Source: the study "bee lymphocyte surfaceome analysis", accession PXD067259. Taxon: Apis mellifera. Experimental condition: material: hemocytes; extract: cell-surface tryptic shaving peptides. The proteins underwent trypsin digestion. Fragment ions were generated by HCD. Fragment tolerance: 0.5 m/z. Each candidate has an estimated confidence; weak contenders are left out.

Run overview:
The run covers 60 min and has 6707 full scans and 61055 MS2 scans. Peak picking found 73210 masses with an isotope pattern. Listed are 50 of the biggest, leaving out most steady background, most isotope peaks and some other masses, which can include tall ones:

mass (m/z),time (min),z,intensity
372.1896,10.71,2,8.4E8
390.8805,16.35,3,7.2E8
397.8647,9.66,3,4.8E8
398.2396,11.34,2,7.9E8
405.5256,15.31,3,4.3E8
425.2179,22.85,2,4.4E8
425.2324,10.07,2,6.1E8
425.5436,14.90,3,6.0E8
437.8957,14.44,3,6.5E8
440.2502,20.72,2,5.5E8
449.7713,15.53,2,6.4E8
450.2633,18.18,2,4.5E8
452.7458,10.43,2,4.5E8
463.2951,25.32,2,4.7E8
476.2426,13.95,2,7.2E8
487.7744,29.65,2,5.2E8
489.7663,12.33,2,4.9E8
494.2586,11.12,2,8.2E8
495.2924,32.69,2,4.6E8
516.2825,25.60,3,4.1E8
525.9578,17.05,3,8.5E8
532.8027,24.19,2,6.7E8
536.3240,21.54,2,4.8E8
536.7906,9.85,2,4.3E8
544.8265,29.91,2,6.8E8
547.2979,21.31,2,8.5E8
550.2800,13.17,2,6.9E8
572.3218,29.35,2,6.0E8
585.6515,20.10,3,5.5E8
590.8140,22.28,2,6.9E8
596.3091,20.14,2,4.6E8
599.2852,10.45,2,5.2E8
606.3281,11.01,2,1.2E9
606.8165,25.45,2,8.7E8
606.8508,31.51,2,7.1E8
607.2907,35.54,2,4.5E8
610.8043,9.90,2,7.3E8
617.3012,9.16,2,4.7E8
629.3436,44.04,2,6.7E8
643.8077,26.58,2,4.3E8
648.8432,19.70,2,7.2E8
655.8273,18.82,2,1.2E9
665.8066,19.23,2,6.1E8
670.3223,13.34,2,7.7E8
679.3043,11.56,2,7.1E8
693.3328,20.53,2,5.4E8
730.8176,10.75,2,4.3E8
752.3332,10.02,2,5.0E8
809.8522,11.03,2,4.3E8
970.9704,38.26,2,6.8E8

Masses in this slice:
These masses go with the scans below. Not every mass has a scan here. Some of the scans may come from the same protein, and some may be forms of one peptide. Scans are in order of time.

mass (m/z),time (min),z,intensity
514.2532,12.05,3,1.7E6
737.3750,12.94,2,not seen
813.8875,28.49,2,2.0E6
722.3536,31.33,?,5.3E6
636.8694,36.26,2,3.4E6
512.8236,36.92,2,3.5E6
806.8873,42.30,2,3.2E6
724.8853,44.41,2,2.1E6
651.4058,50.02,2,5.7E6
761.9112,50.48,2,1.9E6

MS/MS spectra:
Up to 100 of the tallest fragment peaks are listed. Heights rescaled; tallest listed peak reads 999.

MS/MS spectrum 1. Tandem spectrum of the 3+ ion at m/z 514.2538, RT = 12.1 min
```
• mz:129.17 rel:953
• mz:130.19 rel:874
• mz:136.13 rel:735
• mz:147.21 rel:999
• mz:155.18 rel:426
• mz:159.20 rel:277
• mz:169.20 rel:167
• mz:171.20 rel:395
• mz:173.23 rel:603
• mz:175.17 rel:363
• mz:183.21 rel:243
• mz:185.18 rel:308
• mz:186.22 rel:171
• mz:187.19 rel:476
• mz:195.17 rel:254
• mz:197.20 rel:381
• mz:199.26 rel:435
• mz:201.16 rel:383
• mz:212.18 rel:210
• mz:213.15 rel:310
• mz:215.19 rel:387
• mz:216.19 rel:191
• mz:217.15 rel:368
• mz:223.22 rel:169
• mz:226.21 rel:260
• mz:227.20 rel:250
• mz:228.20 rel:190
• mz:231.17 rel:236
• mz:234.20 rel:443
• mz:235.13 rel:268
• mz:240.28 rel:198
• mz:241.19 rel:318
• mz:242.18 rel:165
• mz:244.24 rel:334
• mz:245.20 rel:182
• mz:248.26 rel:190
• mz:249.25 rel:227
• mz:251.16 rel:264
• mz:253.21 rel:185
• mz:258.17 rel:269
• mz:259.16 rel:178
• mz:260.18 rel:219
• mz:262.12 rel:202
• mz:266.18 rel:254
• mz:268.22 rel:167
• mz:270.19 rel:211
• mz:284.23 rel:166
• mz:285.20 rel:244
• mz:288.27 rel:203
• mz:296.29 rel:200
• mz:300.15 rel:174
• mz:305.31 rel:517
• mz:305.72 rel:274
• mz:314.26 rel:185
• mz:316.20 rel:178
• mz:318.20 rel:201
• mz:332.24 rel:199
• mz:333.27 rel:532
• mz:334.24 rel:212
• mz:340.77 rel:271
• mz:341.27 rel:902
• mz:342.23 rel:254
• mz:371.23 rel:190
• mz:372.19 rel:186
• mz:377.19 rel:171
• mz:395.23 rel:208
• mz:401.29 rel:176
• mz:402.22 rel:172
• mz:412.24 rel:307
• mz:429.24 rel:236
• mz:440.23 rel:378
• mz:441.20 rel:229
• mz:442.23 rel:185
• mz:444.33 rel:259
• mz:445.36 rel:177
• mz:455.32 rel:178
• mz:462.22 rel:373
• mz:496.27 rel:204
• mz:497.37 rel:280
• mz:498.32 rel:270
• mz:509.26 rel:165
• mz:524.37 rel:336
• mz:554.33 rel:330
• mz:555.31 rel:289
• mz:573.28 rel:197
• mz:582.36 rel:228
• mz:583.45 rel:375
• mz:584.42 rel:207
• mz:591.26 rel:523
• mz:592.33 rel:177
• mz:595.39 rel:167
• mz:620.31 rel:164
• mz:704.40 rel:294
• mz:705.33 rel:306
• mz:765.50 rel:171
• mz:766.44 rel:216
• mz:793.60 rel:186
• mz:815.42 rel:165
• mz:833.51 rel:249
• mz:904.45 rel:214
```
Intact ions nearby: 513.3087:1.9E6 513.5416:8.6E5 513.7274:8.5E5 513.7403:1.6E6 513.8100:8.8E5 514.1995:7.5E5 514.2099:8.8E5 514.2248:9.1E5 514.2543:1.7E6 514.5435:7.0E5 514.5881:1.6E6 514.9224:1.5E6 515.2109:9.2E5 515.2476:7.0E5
Peak labels: 147.21 (y1), 333.27 (y3), 462.22 (y4), 591.26 (y5), 704.40 (y6), 833.51 (y7), 904.45 (y8), 509.26 (y9++), 266.18 (b2), 395.23 (b3), 524.37 (b4), 129.17 (y1-H2O), 258.17 (y2-H2O), 316.20 (y3-NH3), 248.26 (b2-H2O), 249.25 (b2-NH3), 592.33 (y5 isotope)
Call: HKEEIAELEEGEK
Certainty: 0.99

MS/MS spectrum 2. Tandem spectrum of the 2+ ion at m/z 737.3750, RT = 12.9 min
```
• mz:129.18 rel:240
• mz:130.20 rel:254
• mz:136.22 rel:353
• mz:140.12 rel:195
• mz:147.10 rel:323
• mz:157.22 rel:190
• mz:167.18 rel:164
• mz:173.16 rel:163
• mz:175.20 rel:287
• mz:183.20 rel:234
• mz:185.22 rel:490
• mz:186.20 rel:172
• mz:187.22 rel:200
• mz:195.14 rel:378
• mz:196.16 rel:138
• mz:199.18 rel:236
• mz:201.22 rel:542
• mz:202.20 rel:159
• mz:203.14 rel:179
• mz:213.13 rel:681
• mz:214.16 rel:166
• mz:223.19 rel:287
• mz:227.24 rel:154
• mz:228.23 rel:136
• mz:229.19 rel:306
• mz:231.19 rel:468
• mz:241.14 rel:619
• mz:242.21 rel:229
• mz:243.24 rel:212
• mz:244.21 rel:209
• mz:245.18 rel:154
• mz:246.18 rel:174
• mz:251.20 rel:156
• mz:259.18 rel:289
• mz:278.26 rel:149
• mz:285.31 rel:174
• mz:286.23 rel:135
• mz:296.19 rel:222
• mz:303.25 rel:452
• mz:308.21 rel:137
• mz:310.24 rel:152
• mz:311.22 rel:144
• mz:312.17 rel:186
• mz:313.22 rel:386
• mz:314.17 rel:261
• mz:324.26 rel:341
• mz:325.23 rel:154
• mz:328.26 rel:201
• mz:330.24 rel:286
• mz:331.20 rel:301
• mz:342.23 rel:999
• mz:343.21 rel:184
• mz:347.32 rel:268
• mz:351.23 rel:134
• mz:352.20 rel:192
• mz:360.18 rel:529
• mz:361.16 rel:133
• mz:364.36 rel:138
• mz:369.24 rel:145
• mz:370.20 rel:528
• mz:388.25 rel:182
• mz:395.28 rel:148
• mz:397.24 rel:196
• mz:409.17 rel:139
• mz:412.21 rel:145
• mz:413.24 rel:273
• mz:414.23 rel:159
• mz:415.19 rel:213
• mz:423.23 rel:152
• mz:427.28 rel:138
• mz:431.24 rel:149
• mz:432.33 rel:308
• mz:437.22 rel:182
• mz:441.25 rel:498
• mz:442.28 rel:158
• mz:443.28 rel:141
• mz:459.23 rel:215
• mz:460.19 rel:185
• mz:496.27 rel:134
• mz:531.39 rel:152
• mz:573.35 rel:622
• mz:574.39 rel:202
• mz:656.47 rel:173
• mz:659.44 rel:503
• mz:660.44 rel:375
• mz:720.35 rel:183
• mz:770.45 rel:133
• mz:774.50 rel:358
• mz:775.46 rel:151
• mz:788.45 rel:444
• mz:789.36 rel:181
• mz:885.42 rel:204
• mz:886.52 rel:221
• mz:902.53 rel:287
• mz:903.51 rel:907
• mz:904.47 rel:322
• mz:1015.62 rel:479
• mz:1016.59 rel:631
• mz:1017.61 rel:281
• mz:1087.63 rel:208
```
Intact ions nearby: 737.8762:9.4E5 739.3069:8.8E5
Peak labels: 147.10 (y1), 246.18 (y2), 347.32 (y3), 573.35 (y5), 660.44 (y6), 774.50 (y7), 902.53 (y8), 1015.62 (y9), 231.19 (b2), 360.18 (b3), 459.23 (b4), 129.18 (y1-H2O), 130.20 (y1-NH3), 330.24 (y3-NH3), 213.13 (b2-H2O), 342.23 (b3-H2O), 441.25 (b4-H2O), 203.14 (a2), 431.24 (a4), 361.16 (b3 isotope), 442.28 (b4-H2O isotope), 574.39 (y5 isotope), 775.46 (y7 isotope)
Call: ETEVIQNSPETVK
Certainty: 0.99

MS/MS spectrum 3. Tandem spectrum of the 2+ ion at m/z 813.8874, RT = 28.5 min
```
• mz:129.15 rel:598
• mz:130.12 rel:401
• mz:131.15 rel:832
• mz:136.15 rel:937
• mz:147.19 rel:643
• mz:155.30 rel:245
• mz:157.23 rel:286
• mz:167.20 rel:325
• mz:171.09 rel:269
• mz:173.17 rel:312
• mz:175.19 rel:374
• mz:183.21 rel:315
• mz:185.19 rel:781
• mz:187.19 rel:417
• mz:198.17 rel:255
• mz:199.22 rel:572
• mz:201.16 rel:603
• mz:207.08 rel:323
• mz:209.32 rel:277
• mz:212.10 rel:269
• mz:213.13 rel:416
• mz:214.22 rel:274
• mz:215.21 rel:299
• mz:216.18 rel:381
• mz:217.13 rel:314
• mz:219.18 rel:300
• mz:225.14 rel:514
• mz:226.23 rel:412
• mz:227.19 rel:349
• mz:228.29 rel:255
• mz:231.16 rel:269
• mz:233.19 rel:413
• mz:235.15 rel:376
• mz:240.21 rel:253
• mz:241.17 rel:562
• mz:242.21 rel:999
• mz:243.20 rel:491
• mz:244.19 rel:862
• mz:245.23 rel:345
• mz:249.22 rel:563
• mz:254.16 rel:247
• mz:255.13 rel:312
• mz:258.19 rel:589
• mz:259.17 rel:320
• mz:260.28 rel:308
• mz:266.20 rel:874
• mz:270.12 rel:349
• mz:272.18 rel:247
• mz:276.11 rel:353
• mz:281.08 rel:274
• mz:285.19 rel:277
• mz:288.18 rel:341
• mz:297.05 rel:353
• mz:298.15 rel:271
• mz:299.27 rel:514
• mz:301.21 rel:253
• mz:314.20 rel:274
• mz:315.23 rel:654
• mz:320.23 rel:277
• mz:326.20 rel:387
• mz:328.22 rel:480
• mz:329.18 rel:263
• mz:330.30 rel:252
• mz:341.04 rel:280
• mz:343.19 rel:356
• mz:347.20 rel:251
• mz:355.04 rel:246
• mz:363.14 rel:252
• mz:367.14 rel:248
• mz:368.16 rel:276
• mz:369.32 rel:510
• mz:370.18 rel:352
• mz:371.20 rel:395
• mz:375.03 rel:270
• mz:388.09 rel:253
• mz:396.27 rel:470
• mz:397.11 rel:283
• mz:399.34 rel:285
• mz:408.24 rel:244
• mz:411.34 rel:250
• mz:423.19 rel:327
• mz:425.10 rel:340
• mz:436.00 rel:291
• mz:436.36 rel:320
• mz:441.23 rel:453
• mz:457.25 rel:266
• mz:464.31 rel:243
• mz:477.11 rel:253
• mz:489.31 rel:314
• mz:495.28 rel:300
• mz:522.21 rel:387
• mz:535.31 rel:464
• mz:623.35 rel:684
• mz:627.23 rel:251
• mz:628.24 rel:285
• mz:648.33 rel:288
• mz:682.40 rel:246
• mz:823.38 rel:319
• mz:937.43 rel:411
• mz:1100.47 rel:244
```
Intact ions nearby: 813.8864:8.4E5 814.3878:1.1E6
Peak labels: 147.19 (y1), 276.11 (y2), 522.21 (y4), 623.35 (y5), 823.38 (y7), 937.43 (y8), 1100.47 (y9), 242.21 (b2), 371.20 (b3), 129.15 (y1-H2O), 411.34 (b4-NH3), 343.19 (a3), 136.15 (imm Y)
Call: IQEGVYNSITDMEK
Certainty: 0.99

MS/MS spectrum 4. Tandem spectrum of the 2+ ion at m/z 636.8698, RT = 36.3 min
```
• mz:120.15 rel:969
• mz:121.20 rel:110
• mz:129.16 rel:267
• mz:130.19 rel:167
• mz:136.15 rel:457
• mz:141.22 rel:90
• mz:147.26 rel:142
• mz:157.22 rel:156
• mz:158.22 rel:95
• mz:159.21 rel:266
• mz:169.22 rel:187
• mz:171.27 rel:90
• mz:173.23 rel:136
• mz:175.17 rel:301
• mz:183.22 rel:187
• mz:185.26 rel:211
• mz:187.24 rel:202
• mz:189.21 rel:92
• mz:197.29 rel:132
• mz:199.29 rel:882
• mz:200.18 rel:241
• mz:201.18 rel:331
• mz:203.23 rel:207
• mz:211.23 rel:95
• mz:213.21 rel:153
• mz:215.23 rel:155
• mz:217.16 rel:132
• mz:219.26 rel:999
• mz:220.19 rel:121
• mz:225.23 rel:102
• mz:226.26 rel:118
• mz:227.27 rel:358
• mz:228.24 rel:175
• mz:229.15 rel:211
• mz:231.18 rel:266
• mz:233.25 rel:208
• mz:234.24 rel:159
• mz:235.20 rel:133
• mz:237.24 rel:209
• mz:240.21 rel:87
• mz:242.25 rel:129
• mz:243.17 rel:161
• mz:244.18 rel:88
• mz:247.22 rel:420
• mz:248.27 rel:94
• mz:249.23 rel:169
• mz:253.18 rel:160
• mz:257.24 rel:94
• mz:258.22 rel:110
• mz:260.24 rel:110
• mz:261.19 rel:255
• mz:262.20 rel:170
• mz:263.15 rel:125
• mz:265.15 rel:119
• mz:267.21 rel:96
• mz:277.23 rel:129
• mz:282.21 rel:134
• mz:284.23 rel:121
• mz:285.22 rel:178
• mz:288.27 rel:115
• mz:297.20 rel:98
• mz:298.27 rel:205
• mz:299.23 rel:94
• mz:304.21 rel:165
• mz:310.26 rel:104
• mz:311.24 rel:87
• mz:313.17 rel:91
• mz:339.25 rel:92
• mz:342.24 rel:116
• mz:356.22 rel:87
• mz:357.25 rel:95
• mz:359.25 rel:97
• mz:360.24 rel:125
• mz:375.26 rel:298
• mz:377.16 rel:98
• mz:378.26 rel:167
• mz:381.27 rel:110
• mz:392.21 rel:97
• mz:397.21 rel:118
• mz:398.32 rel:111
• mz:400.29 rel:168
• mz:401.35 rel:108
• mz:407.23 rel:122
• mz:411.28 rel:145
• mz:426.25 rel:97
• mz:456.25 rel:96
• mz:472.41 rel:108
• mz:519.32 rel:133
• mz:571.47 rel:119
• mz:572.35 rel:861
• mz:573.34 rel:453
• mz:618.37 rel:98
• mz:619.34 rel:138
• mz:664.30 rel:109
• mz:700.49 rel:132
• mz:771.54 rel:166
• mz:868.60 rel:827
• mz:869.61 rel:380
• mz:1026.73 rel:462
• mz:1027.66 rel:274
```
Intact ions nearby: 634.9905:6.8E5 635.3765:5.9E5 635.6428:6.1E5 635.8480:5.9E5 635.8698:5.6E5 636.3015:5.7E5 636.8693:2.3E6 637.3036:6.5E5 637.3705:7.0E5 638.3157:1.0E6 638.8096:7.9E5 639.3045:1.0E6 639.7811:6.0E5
Peak labels: 175.17 (y1), 288.27 (y2), 401.35 (y3), 472.41 (y4), 571.47 (y5), 700.49 (y6), 771.54 (y7), 868.60 (y8), 1026.73 (y10), 247.22 (b2), 304.21 (b3), 229.15 (b2-H2O), 219.26 (a2), 869.61 (y8 isotope), 1027.66 (y10 isotope)
Call: FVGTPAEVALIR
Certainty: 0.99

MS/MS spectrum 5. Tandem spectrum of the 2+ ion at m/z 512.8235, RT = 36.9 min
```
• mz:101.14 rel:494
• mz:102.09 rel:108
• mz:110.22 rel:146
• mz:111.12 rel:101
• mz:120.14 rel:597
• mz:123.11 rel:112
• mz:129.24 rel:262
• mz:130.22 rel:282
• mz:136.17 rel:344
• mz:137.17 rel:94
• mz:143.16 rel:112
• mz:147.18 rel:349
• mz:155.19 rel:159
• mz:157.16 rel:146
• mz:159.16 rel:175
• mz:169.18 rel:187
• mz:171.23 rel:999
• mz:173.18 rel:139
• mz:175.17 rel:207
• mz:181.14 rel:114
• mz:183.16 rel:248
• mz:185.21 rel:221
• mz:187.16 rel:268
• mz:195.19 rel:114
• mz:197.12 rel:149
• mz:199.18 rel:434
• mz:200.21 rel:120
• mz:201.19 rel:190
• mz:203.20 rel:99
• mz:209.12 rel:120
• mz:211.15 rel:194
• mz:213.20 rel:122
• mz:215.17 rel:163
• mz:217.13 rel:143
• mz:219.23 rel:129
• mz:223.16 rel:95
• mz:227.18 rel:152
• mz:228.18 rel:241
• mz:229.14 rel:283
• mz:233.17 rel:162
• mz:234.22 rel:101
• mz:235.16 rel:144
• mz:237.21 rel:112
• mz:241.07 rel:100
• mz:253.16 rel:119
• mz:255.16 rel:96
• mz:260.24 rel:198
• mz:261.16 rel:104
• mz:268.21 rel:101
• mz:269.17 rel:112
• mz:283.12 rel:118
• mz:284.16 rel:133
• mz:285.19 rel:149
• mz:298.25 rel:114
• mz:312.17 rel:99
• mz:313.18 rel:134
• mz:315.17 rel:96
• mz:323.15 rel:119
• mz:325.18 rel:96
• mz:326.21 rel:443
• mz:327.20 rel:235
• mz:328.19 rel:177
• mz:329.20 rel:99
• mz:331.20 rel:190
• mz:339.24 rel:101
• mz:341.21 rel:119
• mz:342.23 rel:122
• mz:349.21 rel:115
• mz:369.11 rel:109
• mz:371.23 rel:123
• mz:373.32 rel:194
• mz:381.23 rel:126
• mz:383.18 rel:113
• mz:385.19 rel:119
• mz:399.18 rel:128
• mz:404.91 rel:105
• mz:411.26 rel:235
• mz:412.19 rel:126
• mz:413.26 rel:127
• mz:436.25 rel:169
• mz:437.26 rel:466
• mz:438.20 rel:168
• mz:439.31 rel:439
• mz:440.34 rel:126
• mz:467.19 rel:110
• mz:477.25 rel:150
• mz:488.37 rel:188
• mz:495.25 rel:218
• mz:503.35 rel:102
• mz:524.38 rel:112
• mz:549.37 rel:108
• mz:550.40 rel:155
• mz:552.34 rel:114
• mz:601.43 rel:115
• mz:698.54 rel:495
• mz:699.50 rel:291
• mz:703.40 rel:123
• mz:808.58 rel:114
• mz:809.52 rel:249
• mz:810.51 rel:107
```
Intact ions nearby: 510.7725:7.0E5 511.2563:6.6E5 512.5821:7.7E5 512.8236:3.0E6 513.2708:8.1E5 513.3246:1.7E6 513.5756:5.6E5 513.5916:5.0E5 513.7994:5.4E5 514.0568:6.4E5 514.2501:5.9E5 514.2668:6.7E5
Peak labels: 147.18 (y1), 260.24 (y2), 373.32 (y3), 488.37 (y4), 601.43 (y5), 698.54 (y6), 199.18 (b2), 327.20 (b3), 181.14 (b2-H2O), 171.23 (a2), 699.50 (y6 isotope)
Call: VVQPLDLIK
Certainty: 0.99

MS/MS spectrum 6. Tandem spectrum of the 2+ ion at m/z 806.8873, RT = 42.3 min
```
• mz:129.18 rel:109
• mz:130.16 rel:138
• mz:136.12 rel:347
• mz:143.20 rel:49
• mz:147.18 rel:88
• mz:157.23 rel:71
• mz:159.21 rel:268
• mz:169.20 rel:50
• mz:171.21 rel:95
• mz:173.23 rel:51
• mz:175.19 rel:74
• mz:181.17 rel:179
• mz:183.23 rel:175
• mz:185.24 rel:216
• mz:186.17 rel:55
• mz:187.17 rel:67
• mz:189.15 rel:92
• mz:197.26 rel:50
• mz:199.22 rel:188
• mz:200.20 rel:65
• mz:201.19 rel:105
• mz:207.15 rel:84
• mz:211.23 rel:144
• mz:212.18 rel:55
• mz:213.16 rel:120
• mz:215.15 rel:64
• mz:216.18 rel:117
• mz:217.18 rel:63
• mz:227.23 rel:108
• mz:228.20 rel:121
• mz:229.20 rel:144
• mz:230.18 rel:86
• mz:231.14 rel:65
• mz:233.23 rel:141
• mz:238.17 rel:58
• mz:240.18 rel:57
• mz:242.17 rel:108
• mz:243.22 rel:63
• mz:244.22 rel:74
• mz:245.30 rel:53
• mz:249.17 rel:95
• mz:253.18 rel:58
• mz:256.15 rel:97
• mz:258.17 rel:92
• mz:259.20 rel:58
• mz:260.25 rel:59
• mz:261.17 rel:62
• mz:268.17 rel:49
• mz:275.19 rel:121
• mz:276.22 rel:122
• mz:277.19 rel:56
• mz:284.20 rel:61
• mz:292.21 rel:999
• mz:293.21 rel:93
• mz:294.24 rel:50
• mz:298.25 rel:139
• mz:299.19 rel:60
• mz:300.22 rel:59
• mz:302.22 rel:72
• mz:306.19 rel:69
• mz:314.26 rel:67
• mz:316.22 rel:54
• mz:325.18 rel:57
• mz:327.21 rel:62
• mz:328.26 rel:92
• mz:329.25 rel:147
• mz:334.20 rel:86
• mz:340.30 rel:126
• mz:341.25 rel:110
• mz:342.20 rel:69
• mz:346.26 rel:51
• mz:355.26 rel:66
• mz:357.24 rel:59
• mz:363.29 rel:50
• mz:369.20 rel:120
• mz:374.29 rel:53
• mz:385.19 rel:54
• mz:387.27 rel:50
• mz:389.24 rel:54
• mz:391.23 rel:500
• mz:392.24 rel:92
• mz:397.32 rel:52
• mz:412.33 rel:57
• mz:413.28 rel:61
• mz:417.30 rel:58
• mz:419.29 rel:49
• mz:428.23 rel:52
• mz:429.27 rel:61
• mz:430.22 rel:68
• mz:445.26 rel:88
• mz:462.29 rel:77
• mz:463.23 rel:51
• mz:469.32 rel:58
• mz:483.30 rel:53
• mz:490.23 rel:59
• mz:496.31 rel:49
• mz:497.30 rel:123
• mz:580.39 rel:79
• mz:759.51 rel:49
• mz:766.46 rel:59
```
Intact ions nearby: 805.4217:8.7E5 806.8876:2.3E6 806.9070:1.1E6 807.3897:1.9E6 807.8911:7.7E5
Peak labels: no assignments
Call: unassigned

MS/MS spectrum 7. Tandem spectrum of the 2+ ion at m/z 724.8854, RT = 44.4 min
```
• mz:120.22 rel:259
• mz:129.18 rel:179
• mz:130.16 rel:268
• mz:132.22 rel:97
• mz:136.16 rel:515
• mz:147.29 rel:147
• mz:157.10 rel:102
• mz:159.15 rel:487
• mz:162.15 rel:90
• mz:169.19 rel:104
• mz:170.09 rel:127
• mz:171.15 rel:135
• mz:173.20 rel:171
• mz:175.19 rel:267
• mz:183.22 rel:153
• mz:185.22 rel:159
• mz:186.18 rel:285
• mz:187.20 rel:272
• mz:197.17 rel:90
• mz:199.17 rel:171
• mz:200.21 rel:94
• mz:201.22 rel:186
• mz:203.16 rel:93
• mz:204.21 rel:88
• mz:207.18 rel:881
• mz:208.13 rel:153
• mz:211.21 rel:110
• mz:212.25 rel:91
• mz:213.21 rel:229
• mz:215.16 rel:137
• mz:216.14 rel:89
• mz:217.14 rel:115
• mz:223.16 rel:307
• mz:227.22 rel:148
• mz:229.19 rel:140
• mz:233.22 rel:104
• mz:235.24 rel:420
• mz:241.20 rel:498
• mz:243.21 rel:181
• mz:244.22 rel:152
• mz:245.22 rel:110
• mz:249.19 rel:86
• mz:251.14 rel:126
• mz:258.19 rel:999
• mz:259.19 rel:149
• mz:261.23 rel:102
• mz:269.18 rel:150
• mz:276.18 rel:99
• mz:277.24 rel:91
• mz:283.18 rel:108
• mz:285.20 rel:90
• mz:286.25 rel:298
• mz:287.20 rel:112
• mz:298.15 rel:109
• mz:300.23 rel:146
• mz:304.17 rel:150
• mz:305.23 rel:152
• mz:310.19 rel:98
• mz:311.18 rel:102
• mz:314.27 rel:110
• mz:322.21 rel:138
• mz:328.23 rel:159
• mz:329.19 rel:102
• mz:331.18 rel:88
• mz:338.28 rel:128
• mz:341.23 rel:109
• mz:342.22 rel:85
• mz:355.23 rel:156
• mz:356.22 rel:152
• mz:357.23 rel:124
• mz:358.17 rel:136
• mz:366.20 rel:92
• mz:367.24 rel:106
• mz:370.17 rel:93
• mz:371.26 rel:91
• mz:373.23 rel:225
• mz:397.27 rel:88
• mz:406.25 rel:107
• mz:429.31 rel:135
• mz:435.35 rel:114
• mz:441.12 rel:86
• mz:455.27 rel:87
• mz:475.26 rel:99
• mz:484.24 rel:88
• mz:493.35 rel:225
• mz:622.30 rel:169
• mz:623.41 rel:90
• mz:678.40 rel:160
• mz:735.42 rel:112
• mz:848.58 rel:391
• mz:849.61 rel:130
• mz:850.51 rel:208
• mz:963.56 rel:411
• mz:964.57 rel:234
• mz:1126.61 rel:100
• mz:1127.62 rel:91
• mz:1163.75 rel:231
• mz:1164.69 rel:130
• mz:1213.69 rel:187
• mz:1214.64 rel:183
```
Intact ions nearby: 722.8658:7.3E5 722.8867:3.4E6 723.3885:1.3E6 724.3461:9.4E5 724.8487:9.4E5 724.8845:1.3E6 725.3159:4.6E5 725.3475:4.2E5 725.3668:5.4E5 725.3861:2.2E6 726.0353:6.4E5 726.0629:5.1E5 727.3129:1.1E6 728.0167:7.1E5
Peak labels: 147.29 (y1), 204.21 (y2), 305.23 (y3), 406.25 (y4), 493.35 (y5), 622.30 (y6), 735.42 (y7), 850.51 (y8), 963.56 (y9), 1163.75 (y11), 286.25 (b2), 373.23 (b3), 129.18 (y1-H2O), 130.16 (y1-NH3), 186.18 (y2-H2O), 355.23 (b3-H2O), 1126.61 (b10-H2O), 258.19 (a2), 623.41 (y6 isotope), 964.57 (y9 isotope), 1127.62 (b10-H2O isotope), 1164.69 (y11 isotope)
Call: WVSILDIESTTGK
Certainty: 0.99

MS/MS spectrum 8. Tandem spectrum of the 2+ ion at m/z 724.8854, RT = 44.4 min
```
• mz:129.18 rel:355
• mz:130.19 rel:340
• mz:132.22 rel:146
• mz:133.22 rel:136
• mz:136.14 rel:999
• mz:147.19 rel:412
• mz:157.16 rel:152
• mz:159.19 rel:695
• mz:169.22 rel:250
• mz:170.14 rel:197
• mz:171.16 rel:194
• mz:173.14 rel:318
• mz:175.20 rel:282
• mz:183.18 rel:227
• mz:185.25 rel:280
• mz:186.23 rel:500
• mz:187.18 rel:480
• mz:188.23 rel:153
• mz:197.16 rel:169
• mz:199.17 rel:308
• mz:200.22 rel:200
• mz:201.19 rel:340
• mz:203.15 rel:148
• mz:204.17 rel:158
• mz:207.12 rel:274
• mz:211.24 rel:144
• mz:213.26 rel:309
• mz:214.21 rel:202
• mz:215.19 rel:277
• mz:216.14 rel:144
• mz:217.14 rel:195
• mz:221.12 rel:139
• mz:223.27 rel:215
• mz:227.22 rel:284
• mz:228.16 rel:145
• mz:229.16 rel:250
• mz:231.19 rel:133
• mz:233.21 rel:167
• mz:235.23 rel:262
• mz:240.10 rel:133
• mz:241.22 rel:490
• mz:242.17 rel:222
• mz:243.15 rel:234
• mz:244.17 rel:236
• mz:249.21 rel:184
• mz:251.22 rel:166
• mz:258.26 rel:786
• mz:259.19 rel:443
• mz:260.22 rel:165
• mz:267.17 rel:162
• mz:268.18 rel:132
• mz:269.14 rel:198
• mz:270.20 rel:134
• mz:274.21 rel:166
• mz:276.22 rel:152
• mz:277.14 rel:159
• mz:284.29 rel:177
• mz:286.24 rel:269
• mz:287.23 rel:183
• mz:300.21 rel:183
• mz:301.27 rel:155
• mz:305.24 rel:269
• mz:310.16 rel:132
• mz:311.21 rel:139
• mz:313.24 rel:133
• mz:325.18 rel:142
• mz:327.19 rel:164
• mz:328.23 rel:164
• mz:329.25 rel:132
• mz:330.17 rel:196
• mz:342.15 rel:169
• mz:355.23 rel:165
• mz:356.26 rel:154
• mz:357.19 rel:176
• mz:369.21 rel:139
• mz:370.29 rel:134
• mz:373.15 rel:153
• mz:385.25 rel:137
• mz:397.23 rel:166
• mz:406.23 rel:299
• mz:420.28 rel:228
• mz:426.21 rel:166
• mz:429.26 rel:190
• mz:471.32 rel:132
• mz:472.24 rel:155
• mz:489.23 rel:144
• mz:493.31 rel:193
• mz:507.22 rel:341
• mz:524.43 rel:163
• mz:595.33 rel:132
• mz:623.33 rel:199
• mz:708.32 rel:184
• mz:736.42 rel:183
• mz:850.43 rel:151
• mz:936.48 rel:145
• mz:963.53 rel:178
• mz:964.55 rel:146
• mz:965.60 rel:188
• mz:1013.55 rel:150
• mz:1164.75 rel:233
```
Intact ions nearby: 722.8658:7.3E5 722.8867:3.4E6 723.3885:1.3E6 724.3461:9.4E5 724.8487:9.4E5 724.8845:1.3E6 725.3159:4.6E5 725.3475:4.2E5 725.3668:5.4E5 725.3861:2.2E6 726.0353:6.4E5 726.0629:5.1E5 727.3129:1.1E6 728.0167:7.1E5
The same precursor as scan 7 and at about the same time. The peaks in common include scan 7's b3, y1, y2, y3, y4, y5, y8 and y9.
Peak labels: 147.19 (y1), 204.17 (y2), 305.24 (y3), 406.23 (y4), 493.31 (y5), 850.43 (y8), 963.53 (y9), 286.24 (b2), 373.15 (b3), 129.18 (y1-H2O), 186.23 (y2-H2O), 355.23 (b3-H2O), 258.26 (a2)
Call: WVSILDIESTTGK
Certainty: 0.99

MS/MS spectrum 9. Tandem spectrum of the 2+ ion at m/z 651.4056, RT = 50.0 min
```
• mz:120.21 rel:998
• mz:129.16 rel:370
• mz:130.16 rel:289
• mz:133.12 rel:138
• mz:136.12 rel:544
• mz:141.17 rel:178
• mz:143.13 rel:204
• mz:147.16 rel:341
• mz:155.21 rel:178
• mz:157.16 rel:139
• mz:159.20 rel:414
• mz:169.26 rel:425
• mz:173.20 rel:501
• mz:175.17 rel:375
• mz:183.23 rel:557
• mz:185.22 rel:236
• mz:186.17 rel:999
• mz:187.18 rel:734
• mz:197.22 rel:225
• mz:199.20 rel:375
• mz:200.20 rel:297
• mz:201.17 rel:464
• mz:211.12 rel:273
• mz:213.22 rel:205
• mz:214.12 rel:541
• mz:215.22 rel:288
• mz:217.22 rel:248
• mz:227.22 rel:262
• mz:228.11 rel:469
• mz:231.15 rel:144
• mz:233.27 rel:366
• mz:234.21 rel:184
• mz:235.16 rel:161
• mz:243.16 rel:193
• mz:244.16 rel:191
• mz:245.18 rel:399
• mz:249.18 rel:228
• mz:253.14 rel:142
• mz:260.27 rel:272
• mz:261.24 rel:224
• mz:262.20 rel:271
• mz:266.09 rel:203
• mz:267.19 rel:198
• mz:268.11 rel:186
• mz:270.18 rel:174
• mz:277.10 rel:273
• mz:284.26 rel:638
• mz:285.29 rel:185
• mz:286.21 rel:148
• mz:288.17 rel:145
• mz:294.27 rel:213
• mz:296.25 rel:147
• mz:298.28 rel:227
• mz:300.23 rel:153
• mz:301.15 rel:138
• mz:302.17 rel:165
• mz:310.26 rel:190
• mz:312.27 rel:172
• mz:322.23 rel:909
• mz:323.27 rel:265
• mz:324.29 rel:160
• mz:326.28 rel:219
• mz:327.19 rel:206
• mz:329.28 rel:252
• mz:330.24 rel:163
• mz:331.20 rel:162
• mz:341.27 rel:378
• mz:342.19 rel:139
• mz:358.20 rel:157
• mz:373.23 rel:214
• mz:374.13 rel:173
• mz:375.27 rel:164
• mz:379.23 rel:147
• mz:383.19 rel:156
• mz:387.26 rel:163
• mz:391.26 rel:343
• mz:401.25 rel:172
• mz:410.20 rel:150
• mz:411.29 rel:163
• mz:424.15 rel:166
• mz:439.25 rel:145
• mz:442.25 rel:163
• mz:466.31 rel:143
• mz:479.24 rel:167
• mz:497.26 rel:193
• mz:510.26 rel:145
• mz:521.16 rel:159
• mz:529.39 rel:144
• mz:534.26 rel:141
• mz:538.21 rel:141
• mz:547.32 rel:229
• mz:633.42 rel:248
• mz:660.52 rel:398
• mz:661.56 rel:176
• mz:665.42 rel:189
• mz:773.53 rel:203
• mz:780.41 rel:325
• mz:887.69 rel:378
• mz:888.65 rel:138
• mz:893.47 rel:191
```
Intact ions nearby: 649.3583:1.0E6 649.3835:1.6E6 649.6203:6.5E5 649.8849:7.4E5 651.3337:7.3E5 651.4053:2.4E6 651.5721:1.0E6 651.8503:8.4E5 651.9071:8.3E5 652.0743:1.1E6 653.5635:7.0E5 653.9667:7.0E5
Peak labels: 147.16 (y1), 260.27 (y2), 373.23 (y3), 547.32 (y5), 660.52 (y6), 773.53 (y7), 887.69 (y8), 201.17 (b2), 302.17 (b3), 529.39 (b5), 129.16 (y1-H2O), 183.23 (b2-H2O), 284.26 (b3-H2O), 173.20 (a2), 387.26 (a4 or y7++), 661.56 (y6 isotope), 888.65 (y8 isotope)
Call: ISTINIISSILK
Certainty: 0.98

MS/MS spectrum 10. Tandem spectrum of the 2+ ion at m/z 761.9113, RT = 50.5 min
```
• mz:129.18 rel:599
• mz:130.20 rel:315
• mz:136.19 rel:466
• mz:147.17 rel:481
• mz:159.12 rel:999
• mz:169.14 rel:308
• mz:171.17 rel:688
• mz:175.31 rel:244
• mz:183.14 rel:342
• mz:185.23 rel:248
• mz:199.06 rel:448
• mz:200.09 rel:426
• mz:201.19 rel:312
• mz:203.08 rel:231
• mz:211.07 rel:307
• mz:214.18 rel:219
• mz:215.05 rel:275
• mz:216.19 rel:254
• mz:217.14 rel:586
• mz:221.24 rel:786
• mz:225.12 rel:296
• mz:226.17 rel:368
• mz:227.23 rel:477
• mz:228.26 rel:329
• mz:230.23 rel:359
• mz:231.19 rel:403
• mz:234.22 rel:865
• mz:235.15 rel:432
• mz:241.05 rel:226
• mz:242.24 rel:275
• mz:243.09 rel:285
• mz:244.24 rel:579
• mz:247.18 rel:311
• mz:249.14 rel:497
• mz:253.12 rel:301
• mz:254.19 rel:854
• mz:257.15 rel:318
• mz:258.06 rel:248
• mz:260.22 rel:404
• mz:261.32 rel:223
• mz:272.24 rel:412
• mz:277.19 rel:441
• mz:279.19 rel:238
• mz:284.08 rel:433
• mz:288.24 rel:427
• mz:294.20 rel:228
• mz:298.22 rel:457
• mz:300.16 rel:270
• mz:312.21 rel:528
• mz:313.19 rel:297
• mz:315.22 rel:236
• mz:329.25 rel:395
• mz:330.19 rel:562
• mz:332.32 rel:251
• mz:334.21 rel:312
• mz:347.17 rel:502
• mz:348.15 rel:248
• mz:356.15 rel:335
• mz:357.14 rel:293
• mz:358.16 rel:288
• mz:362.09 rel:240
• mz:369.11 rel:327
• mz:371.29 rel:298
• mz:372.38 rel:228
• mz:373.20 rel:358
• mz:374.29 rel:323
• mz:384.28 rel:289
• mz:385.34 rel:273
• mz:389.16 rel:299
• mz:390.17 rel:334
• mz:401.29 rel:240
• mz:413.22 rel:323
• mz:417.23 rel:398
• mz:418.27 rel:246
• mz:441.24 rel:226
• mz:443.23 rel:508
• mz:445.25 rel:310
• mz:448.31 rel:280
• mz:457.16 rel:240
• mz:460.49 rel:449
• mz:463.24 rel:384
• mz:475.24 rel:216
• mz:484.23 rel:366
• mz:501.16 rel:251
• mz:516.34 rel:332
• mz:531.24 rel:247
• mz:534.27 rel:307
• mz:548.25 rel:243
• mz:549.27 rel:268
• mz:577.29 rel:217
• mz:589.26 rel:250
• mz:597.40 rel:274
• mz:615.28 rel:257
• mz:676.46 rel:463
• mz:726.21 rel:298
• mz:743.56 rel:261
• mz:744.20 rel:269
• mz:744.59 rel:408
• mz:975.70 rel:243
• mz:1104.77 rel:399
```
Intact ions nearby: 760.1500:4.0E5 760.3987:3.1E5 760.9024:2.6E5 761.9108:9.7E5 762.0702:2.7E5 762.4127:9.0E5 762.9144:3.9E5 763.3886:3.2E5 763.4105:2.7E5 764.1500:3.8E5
Peak labels: 147.17 (y1), 234.22 (y2), 347.17 (y3), 460.49 (y4), 676.46 (y6), 975.70 (y8), 1104.77 (y9), 171.17 (b2), 272.24 (b3), 548.25 (b5), 129.18 (y1-H2O), 254.19 (b3-H2O), 401.29 (b4-H2O), 244.24 (a3), 159.12 (imm W)
Call: LGTFEWLSELISK
Certainty: 0.99

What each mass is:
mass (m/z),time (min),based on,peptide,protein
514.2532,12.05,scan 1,HKEEIAELEEGEK,Protein polybromo-1 isoform X1 (A0A7M7M1F8)
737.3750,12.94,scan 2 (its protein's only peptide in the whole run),ETEVIQNSPETVK,Glycerol-3-phosphate phosphatase (A0A7M7R7R6) (rests on one peptide)
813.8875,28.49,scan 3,IQEGVYNSITDMEK,Protein polybromo-1 isoform X1 (A0A7M7M1F8)
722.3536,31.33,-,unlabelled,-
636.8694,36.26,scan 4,FVGTPAEVALIR,Mitochondrial 2-oxoglutarate/malate carrier protein (A0A7M7RB38)
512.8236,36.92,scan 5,VVQPLDLIK,Mitochondrial 2-oxoglutarate/malate carrier protein (A0A7M7RB38)
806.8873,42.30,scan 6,unlabelled,-
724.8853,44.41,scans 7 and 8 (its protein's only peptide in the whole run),WVSILDIESTTGK,Phosphatidylserine synthase (A0A7M7IKQ0) (rests on one peptide)
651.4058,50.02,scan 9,ISTINIISSILK,Mitochondrial 2-oxoglutarate/malate carrier protein (A0A7M7RB38)
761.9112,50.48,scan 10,LGTFEWLSELISK,Mitochondrial 2-oxoglutarate/malate carrier protein (A0A7M7RB38)

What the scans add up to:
- Scans 1 and 3: 2 peptides of Protein polybromo-1 isoform X1 (LOC552677, A0A7M7M1F8). These scans cover residues 272-285 and 1109-1121 of its 1681 residues.
- Scans 4, 5, 9 and 10: 4 peptides of Mitochondrial 2-oxoglutarate/malate carrier protein (552016, A0A7M7RB38). These scans cover residues 26-34, 44-55, 81-93 and 115-126 of its 292 residues.